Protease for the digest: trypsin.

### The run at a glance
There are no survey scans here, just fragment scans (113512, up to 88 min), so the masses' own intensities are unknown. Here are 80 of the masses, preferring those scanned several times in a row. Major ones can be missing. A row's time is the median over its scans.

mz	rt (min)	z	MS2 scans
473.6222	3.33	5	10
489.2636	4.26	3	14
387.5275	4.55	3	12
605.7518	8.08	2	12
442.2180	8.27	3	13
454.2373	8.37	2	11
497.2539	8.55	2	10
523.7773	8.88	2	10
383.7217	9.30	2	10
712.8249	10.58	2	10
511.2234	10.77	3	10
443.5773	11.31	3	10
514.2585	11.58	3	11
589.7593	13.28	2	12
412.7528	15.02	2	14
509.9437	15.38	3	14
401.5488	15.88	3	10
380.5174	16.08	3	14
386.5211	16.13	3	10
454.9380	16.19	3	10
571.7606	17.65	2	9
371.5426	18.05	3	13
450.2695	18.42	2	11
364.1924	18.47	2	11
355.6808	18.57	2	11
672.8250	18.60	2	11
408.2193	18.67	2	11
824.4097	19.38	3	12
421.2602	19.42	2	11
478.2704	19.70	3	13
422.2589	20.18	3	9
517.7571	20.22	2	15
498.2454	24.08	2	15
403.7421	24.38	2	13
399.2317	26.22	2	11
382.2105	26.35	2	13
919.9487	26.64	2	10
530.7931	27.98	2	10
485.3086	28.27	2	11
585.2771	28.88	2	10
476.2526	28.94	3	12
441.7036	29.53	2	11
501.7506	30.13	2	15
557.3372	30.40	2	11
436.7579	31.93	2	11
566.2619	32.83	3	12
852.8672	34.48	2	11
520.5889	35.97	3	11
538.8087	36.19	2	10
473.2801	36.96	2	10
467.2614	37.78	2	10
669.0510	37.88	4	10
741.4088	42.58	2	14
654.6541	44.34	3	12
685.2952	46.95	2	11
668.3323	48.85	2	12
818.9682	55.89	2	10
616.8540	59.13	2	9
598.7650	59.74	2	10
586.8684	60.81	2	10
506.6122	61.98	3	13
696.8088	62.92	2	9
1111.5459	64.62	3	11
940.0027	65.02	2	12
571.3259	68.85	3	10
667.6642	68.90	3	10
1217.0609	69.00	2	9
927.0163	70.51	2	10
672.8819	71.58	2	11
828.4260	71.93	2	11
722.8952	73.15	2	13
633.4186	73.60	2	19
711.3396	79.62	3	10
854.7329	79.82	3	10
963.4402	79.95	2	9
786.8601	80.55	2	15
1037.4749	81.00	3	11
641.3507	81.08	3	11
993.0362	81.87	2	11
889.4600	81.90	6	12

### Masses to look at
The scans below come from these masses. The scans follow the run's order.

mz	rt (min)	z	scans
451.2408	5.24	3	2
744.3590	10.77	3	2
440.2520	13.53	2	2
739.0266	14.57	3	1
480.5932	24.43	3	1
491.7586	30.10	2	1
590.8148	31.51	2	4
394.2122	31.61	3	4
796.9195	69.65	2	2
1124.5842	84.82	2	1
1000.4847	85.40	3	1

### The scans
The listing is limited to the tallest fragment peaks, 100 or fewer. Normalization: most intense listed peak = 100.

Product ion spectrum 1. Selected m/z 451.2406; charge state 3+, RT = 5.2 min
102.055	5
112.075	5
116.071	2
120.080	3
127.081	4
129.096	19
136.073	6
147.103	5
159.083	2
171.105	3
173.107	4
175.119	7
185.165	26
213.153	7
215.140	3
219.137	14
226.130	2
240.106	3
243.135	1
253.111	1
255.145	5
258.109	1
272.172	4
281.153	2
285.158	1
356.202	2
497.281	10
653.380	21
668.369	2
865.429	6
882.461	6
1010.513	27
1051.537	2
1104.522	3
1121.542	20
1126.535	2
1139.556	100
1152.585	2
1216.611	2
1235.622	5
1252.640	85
Candidate: VLEQNDRPQPR (99%)
Peak identities:
102.055,imm E
175.119,y1+
185.165,a2+
215.140,internal-LE-CO
243.135,internal-LE
255.145,y2-NH3+
258.109,internal-EQ
272.172,y2+
497.281,y4+
653.380,y5+
865.429,y7-NH3+
882.461,y7+
1010.513,y8+
1121.542,y9-H2O+
1139.556,y9+
1235.622,y10-NH3+
1252.640,y10+

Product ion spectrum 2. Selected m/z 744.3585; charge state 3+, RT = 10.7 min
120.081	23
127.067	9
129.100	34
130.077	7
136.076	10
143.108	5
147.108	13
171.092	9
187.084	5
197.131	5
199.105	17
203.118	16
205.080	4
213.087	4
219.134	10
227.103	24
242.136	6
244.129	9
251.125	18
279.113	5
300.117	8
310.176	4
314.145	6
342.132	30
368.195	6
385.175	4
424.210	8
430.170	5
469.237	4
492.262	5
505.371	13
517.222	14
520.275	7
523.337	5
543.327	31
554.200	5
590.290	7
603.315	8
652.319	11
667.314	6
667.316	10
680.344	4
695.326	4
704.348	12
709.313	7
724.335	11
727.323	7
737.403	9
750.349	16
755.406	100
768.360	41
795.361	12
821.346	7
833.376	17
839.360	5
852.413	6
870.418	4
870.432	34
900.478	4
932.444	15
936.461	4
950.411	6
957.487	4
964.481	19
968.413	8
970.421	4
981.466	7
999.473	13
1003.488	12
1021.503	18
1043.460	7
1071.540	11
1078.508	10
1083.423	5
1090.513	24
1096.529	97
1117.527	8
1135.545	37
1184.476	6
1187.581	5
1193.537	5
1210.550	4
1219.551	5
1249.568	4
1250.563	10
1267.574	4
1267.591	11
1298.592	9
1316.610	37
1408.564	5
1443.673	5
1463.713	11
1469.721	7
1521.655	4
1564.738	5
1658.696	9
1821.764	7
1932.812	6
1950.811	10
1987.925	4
Candidate: KDYIM(+15.99)TPVGNPEDPDGPNKK (99%)
Peak identities:
136.076,imm Y
213.087,internal-DP
227.103,b2-NH3+
244.129,b2+
342.132,internal-PED
368.195,internal-PVGN
424.210,b7-H2O++
520.275,b4+
543.327,y5+
603.315,b5-CH4SO+
667.314,b5+
750.349,b6-H2O+
755.406,y7+
768.360,b6+
852.413,y8-H2O+
870.432,y8+
900.478,b8-CH4SO+
964.481,b8+
970.421,b18-NH3++
981.466,y9-H2O+
999.473,y9+
1003.488,b9-H2O+
1021.503,b9+
1078.508,y10-H2O+
1096.529,y10+
1117.527,b10-H2O+
1135.545,b10+
1193.537,y11-NH3+
1250.563,y12-NH3+
1267.591,y12+
1463.713,y14+
Probable second peptide in the scan: GLPESAVQDGQETR (2+), giving y5+ 590.290, y7+ 833.376, y8+ 932.444, y10+ 1090.513, y11+ 1219.551, y12+ 1316.610

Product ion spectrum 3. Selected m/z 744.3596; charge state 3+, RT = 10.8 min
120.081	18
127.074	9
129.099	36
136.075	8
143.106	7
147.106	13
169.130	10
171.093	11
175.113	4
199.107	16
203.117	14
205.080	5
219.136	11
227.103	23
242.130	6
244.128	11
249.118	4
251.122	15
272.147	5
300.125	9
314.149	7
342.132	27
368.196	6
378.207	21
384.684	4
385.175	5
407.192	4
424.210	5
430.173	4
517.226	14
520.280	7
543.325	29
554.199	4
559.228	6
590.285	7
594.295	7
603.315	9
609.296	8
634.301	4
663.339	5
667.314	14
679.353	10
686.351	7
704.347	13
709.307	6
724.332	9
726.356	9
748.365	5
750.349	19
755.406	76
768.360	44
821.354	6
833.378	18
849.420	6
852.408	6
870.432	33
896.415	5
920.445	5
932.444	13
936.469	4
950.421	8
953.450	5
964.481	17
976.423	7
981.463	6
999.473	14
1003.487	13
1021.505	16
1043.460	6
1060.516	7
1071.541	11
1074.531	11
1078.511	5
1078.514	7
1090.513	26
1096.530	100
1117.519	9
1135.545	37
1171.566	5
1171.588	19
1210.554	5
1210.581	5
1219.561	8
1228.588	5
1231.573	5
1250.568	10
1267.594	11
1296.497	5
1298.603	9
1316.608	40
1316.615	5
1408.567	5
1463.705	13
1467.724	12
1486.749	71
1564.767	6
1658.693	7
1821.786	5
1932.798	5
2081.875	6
Same precursor as scan 2 and at about the same time. Shared peaks include scan 2's b10+, y5+, y7+, y8+, y9+, y10+, y12+ and y14+.
Candidate: KDYIM(+15.99)TPVGNPEDPDGPNKK (99%)
Peak identities:
136.075,imm Y
199.107,internal-TP
227.103,b2-NH3+
244.128,b2+
342.132,internal-PED
368.196,internal-PVGN
378.207,y7++
384.684,b6++
407.192,b3+
424.210,b7-H2O++
520.280,b4+
543.325,y5+
603.315,b5-CH4SO+
609.296,internal-PDGPNK
634.301,y12++
667.314,b5+
750.349,b6-H2O+
755.406,y7+
768.360,b6+
870.432,y8+
964.481,b8+
981.463,y9-H2O+
999.473,y9+
1003.487,b9-H2O+
1021.505,b9+
1078.514,y10-H2O+
1096.530,y10+
1135.545,b10+
1210.581,y11+
1250.568,y12-NH3+
1267.594,y12+
1463.705,y14+
1564.767,y15+
Probable second peptide in the scan: GLPESAVQDGQETR (2+), giving y7+ 833.378, y8+ 932.444, y10+ 1090.513, y11+ 1219.561, y12+ 1316.608

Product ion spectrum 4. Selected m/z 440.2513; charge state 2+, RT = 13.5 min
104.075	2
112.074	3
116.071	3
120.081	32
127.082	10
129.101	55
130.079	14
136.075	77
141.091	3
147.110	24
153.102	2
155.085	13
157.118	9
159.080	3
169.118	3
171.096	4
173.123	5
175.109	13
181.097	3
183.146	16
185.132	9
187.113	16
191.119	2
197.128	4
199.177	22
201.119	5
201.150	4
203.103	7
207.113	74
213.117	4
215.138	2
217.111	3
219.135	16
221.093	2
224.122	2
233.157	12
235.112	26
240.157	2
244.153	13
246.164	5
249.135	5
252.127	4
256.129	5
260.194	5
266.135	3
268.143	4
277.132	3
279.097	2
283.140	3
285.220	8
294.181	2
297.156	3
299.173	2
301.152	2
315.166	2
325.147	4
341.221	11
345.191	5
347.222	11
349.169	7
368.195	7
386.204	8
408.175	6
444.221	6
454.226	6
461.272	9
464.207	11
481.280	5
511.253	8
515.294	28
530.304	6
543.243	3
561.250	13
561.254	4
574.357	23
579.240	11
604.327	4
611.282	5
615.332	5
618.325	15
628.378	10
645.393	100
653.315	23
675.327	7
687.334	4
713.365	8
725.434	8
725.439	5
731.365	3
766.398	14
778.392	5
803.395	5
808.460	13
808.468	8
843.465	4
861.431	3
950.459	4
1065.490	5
Candidate: AYALNSIK (99%)
Peak identities:
129.101,y1-H2O+
136.075,imm Y
147.110,y1+
207.113,a2+
235.112,b2+
260.194,y2+
297.156,internal-LNS-H2O
299.173,internal-ALN
315.166,internal-LNS
347.222,y3+
386.204,internal-ALNS
461.272,y4+
574.357,y5+
628.378,y6-NH3+
645.393,y6+
808.460,y7+

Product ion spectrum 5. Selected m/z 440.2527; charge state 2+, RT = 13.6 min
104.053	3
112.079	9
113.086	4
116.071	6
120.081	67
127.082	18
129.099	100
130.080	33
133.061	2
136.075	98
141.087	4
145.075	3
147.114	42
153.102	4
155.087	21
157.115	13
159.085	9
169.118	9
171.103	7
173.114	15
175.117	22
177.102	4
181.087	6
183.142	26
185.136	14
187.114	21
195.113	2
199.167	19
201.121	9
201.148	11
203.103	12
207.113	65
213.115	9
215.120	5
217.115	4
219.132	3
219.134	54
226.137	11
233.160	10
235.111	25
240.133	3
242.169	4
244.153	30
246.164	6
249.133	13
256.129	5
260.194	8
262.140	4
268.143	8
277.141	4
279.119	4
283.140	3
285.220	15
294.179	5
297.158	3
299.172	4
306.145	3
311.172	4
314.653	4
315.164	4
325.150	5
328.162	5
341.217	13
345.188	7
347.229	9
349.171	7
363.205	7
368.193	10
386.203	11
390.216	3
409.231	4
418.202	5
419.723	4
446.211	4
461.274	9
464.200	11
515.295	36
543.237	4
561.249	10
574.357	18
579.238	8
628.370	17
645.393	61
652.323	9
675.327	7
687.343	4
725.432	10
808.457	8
Same precursor as scan 4 and at about the same time. The peaks in common include scan 4's b2+, y1+, y2+, y3+, y4+, y5+, y6+ and y7+.
Candidate: AYALNSIK (90%)
Peak identities:
136.075,imm Y
147.114,y1+
207.113,a2+
235.111,b2+
260.194,y2+
297.158,internal-LNS-H2O
299.172,internal-ALN
306.145,b3+
315.164,internal-LNS
347.229,y3+
386.203,internal-ALNS
461.274,y4+
574.357,y5+
628.370,y6-NH3+
645.393,y6+
808.457,y7+

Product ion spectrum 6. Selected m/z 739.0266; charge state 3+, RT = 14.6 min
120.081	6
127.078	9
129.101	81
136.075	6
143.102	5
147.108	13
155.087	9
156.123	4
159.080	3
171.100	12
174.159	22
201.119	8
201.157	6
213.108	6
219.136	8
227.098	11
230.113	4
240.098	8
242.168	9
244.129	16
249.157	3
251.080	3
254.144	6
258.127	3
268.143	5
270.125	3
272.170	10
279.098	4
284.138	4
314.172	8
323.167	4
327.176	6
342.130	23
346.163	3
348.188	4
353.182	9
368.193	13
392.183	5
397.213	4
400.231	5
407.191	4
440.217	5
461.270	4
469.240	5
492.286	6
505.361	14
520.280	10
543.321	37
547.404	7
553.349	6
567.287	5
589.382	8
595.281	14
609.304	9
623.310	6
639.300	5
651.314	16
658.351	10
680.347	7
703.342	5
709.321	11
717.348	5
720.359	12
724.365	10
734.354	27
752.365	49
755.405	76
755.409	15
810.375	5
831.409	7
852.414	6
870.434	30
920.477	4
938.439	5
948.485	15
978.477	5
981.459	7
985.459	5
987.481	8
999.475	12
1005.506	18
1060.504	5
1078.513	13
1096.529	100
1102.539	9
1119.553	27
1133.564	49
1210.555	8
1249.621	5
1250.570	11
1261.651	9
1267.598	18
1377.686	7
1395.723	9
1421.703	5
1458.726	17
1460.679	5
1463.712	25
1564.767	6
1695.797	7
Against scan 2, the neutral mass is about 16.00 Da lighter. Recurring here: that scan's b4+, y5+, y7+, y8+, y9+, y10+, y12+ and y14+. Shifted by that mass: that scan's b5+ to 651.314, b6+ to 752.365, b8+ to 948.485, b9+ to 1005.506, b10+ to 1119.553.
Candidate: KDYIMTPVGNPEDPDGPNKK (99%)
Peak identities:
129.101,y1-H2O+
136.075,imm Y
244.129,b2+
272.170,y5++
279.098,internal-DY
342.130,internal-PED
368.193,internal-PVGN
392.183,internal-DYI
407.191,b3+
492.286,a4+
520.280,b4+
543.321,y5+
651.314,b5+
658.351,y6+
724.365,a6+
734.354,b6-H2O+
752.365,b6+
755.405,y7+
831.409,b7-H2O+
852.414,y8-H2O+
870.434,y8+
948.485,b8+
981.459,y9-H2O+
987.481,b9-H2O+
999.475,y9+
1005.506,b9+
1078.513,y10-H2O+
1096.529,y10+
1102.539,b10-NH3+
1119.553,b10+
1210.555,y11+
1250.570,y12-NH3+
1267.598,y12+
1460.679,b13+
1463.712,y14+
1564.767,y15+
1695.797,y16+

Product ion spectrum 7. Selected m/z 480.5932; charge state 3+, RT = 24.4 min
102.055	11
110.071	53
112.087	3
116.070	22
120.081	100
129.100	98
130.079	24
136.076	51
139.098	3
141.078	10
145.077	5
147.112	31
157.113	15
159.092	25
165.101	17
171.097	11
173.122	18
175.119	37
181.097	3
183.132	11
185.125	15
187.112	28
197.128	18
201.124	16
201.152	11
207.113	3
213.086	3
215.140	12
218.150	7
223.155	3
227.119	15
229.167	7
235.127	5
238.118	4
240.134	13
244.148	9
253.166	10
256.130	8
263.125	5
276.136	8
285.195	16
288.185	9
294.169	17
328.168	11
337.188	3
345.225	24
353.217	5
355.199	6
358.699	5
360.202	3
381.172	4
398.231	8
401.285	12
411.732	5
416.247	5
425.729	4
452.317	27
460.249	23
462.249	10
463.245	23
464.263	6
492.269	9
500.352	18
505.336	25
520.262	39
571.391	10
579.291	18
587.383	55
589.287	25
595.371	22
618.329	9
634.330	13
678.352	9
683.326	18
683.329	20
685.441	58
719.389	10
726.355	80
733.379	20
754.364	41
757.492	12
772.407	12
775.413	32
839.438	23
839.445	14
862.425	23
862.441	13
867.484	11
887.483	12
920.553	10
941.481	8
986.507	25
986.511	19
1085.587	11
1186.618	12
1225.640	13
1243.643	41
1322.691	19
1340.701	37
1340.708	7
Candidate: VPGTVFIHEN(+0.98)GIR (99%)
Peak identities:
102.055,imm E
110.071,imm H
112.087,imm R-NH3
120.081,imm F
175.119,y1+
197.128,b2+
238.118,internal-PGT-H2O
256.130,internal-PGT
337.188,b4-H2O+
345.225,y3+
355.199,b4+
460.249,y4+
589.287,y5+
726.355,y6+
839.438,y7+
986.507,y8+
1085.587,y9+
1186.618,y10+
1225.640,y11-H2O+
1243.643,y11+
1322.691,y12-H2O+
1340.701,y12+

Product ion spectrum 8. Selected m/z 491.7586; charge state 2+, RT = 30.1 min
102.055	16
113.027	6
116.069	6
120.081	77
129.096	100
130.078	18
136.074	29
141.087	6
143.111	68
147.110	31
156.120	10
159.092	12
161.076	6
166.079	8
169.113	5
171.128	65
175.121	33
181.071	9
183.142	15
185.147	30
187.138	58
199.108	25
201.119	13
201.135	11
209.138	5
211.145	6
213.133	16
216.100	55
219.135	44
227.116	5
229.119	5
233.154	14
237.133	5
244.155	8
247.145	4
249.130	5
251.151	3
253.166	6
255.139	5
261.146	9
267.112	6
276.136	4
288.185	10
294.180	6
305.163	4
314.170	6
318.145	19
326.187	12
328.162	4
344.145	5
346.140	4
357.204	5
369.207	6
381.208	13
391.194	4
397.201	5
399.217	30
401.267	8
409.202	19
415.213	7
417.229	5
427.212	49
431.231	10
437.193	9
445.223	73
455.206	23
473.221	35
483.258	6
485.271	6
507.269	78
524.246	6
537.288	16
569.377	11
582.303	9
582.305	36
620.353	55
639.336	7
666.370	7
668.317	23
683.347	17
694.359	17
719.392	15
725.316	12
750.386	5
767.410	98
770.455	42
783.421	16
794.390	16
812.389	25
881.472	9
Candidate: TNFLFQGR (98%)
Peak identities:
120.081,imm F
175.121,y1+
216.100,b2+
346.140,b3-NH3+
483.258,p-NH3++
507.269,y4+
620.353,y5+
750.386,y6-NH3+
767.410,y6+
881.472,y7+

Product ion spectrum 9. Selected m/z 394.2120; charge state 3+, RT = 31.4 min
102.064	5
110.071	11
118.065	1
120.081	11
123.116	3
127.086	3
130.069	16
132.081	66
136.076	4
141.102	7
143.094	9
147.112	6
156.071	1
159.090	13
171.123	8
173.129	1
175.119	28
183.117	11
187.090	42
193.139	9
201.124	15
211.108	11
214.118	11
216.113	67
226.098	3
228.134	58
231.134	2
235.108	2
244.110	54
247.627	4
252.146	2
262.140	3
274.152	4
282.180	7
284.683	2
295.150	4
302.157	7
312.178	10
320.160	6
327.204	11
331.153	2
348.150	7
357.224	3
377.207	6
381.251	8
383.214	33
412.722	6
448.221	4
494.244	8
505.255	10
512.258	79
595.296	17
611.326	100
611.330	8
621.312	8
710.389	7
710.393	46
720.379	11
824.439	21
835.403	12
Candidate: GWLNVVEAHR (99%)
Peak identities:
110.071,imm H
159.090,imm W
175.119,y1+
214.118,internal-NV
216.113,a2+
226.098,b2-H2O+
228.134,internal-LN
244.110,b2+
247.627,y4-H2O++
295.150,y2-NH3+
312.178,y2+
327.204,internal-LNV
383.214,y3+
412.722,y7++
494.244,y4-H2O+
512.258,y4+
611.326,y5+
710.393,y6+
824.439,y7+

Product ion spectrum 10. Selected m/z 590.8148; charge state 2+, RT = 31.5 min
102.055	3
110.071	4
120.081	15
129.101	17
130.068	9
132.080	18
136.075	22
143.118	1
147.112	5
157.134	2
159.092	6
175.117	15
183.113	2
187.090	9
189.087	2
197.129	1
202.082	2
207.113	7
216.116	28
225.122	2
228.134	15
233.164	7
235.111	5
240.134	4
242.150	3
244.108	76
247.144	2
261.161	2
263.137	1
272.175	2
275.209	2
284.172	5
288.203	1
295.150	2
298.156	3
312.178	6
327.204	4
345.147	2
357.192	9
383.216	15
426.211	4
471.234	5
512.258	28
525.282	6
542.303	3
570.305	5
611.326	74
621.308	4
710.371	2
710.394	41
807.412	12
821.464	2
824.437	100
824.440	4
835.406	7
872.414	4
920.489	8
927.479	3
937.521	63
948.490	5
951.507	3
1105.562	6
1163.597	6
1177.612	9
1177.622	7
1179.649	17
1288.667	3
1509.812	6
Same neutral mass as scan 9, in a different charge state and at about the same time. Recurring here: scan 9's b2+, y1+, y2+, y3+, y4+, y5+, y6+ and y7+.
Candidate: GWLNVVEAHR (99%)
Peak identities:
102.055,imm E
110.071,imm H
159.092,imm W
175.117,y1+
216.116,a2+
228.134,internal-LN
244.108,b2+
295.150,y2-NH3+
312.178,y2+
327.204,internal-LNV
357.192,b3+
383.216,y3+
471.234,b4+
512.258,y4+
570.305,b5+
611.326,y5+
710.394,y6+
807.412,y7-NH3+
824.437,y7+
920.489,y8-NH3+
937.521,y8+

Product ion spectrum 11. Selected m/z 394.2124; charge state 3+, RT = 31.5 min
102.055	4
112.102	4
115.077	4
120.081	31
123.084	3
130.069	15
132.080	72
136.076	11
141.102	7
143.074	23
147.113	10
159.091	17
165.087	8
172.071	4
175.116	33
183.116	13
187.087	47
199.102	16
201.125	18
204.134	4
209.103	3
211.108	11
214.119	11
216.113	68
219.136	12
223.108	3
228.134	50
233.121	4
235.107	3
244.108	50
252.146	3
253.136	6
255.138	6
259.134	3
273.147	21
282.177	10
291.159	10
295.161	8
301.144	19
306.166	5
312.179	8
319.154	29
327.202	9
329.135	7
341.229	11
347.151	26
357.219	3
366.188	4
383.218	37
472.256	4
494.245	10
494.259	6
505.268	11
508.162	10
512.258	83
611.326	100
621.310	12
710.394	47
The same neutral mass as scan 10, at another charge and at about the same time. Shared peaks include scan 10's b2+, y2+, y3+, y4+, y5+ and y6+.
Candidate: GWLNVVEAHR (99%)
Peak identities:
102.055,imm E
159.091,imm W
209.103,internal-AH
214.119,internal-NV
216.113,a2+
228.134,internal-LN
244.108,b2+
306.166,y5++
312.179,y2+
327.202,internal-LNV
366.188,y3-NH3+
383.218,y3+
494.245,y4-H2O+
512.258,y4+
611.326,y5+
710.394,y6+

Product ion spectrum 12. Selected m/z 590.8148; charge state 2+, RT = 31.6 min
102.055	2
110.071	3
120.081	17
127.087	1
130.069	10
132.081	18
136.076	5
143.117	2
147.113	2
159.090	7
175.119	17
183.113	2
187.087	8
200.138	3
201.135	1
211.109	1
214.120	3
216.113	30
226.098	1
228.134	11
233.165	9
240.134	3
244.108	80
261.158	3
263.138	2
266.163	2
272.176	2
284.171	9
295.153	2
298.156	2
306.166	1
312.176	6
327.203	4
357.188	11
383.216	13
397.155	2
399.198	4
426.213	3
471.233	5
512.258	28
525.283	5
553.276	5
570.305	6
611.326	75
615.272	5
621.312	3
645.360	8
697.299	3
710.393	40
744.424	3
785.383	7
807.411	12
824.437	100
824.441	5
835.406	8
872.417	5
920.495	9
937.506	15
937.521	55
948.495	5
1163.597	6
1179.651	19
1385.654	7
The same precursor as scan 10 and at about the same time. Recurring here: scan 10's y1+, y2+, y3+, y4+, y5+, y6+, y7+ and y8+.
Candidate: GWLNVVEAHR (99%)
Peak identities:
102.055,imm E
110.071,imm H
159.090,imm W
175.119,y1+
200.138,internal-LN-CO
214.120,internal-NV
216.113,a2+
226.098,b2-H2O+
228.134,internal-LN
244.108,b2+
295.153,y2-NH3+
306.166,y5++
312.176,y2+
327.203,internal-LNV
357.188,b3+
383.216,y3+
471.233,b4+
512.258,y4+
553.276,b5-NH3+
570.305,b5+
611.326,y5+
710.393,y6+
807.411,y7-NH3+
824.437,y7+
920.495,y8-NH3+
937.521,y8+

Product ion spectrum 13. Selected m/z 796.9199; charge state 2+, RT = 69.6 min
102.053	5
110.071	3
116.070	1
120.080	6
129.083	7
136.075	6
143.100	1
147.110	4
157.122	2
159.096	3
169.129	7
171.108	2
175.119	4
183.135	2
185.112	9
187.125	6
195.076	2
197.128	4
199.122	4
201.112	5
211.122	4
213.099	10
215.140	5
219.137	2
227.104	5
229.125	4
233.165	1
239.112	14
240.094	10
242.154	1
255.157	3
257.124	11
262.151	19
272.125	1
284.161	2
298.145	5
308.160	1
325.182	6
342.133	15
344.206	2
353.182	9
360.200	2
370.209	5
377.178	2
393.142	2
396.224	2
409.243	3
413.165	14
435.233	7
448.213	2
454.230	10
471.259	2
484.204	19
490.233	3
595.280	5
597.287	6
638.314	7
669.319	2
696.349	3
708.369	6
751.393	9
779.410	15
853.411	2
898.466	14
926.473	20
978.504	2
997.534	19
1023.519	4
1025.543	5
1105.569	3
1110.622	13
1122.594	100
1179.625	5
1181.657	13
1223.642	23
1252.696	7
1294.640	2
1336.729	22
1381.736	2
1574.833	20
Candidate: QQLTPVFALFADSR (90%)
Peak identities:
120.080,imm F
175.119,y1+
197.128,internal-PV
215.140,internal-LT
239.112,b2-H2O+
257.124,b2+
262.151,y2+
353.182,b3-NH3+
370.209,b3+
377.178,y3+
448.213,y4+
454.230,b4-NH3+
471.259,b4+
595.280,y5+
708.369,y6+
779.410,y7+
926.473,y8+
1025.543,y9+
1105.569,y10-NH3+
1122.594,y10+
1223.642,y11+
1336.729,y12+
Probable second peptide in the scan: DPEAAIVFINDYVK (2+), giving y3+ 409.243, b4+ 413.165, b5+ 484.204, b6+ 597.287, y5+ 638.314, y7+ 898.466, y8+ 997.534, y9+ 1110.622, y10+ 1181.657, y11+ 1252.696, y12+ 1381.736

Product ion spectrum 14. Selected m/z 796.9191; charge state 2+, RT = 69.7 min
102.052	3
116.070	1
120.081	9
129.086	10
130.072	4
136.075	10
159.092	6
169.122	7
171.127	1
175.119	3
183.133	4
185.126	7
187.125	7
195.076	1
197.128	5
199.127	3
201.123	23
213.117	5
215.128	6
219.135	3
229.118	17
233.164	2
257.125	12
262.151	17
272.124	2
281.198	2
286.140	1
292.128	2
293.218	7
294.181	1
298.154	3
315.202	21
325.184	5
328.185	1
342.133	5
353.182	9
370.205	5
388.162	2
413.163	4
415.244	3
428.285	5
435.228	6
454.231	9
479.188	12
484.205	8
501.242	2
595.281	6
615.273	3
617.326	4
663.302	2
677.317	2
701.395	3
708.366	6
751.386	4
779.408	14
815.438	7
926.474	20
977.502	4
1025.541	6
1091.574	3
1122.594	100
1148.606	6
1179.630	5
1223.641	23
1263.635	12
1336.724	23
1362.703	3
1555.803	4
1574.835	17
The same precursor as scan 13 and at about the same time. Recurring here: that scan's y5+, y6+, y7+, y8+, y9+, y10+, y11+ and y12+.
Candidate: QQLTPVFALFADSR (90%)
Peak identities:
120.081,imm F
175.119,y1+
197.128,internal-PV
257.125,b2+
262.151,y2+
353.182,b3-NH3+
370.205,b3+
454.231,b4-NH3+
595.281,y5+
708.366,y6+
779.408,y7+
926.474,y8+
1025.541,y9+
1122.594,y10+
1223.641,y11+
1336.724,y12+

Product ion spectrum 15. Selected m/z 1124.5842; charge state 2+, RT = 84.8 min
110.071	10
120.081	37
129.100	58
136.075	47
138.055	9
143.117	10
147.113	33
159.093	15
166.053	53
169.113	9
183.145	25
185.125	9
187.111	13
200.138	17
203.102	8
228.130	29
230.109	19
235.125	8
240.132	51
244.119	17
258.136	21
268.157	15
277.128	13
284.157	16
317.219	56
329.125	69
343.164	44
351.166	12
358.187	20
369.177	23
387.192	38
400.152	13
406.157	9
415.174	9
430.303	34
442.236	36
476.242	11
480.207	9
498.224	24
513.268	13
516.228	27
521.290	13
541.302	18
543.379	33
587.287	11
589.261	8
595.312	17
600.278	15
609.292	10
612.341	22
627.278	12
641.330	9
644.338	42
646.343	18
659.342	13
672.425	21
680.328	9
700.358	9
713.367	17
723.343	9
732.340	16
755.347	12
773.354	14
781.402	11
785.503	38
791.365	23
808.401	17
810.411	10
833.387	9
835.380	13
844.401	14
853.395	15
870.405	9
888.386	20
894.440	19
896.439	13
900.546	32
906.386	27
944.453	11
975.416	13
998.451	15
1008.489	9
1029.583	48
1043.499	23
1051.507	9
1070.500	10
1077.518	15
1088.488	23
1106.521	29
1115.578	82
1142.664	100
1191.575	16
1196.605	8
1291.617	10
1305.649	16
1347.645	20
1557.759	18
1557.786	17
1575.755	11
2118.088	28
Candidate: EKEEFQDSILEDLELLGIK (99%)
Peak identities:
120.081,imm F
147.113,y1+
240.132,b2-H2O+
317.219,y3+
369.177,b3-H2O+
387.192,b3+
430.303,y4+
498.224,b4-H2O+
516.228,b4+
543.379,y5+
672.425,y6+
732.340,b12++
773.354,b6-H2O+
785.503,y7+
791.365,b6+
844.401,b14-H2O++
853.395,b14++
888.386,b7-H2O+
900.546,y8+
906.386,b7+
975.416,b8-H2O+
1029.583,y9+
1088.488,b9-H2O+
1106.521,b9+
1115.578,p-H2O++
1142.664,y10+

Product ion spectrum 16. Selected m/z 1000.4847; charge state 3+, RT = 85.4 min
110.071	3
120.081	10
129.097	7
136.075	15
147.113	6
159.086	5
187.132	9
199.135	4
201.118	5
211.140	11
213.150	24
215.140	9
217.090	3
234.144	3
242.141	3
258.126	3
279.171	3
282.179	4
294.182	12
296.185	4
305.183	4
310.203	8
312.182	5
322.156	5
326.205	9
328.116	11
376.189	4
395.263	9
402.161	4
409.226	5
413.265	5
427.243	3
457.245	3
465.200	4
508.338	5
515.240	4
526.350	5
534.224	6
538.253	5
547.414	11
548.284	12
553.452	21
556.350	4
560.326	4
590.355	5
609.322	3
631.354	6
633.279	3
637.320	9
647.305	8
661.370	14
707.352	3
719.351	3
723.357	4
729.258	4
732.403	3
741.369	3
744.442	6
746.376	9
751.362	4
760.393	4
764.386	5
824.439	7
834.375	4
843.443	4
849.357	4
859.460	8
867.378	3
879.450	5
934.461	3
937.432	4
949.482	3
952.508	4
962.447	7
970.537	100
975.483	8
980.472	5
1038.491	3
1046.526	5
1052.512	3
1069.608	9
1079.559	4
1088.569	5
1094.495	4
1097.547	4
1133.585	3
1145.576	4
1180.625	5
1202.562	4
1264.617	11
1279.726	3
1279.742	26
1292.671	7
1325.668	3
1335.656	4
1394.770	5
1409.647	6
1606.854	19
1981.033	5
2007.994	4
Candidate: FDLLDDDPYVTGVQEGFLDQAIGWASK (90%)
Peak identities:
120.081,imm F
136.075,imm Y
147.113,y1+
234.144,y2+
305.183,y3+
376.189,b3+
548.284,y5+
609.322,y11-H2O++
661.370,y6+
732.403,y7+
843.443,y8-NH3+
975.483,y9+
1088.569,y10+
1292.671,y12+

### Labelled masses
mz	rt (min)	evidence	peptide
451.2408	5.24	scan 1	VLEQNDRPQPR
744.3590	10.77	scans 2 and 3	KDYIM(+15.99)TPVGNPEDPDGPNKK
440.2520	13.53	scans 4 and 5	AYALNSIK
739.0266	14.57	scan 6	KDYIMTPVGNPEDPDGPNKK
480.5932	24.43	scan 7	VPGTVFIHEN(+0.98)GIR
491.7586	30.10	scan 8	TNFLFQGR
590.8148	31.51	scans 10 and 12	GWLNVVEAHR
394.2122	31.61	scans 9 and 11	GWLNVVEAHR
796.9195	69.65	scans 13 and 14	QQLTPVFALFADSR
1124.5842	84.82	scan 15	EKEEFQDSILEDLELLGIK
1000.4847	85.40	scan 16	FDLLDDDPYVTGVQEGFLDQAIGWASK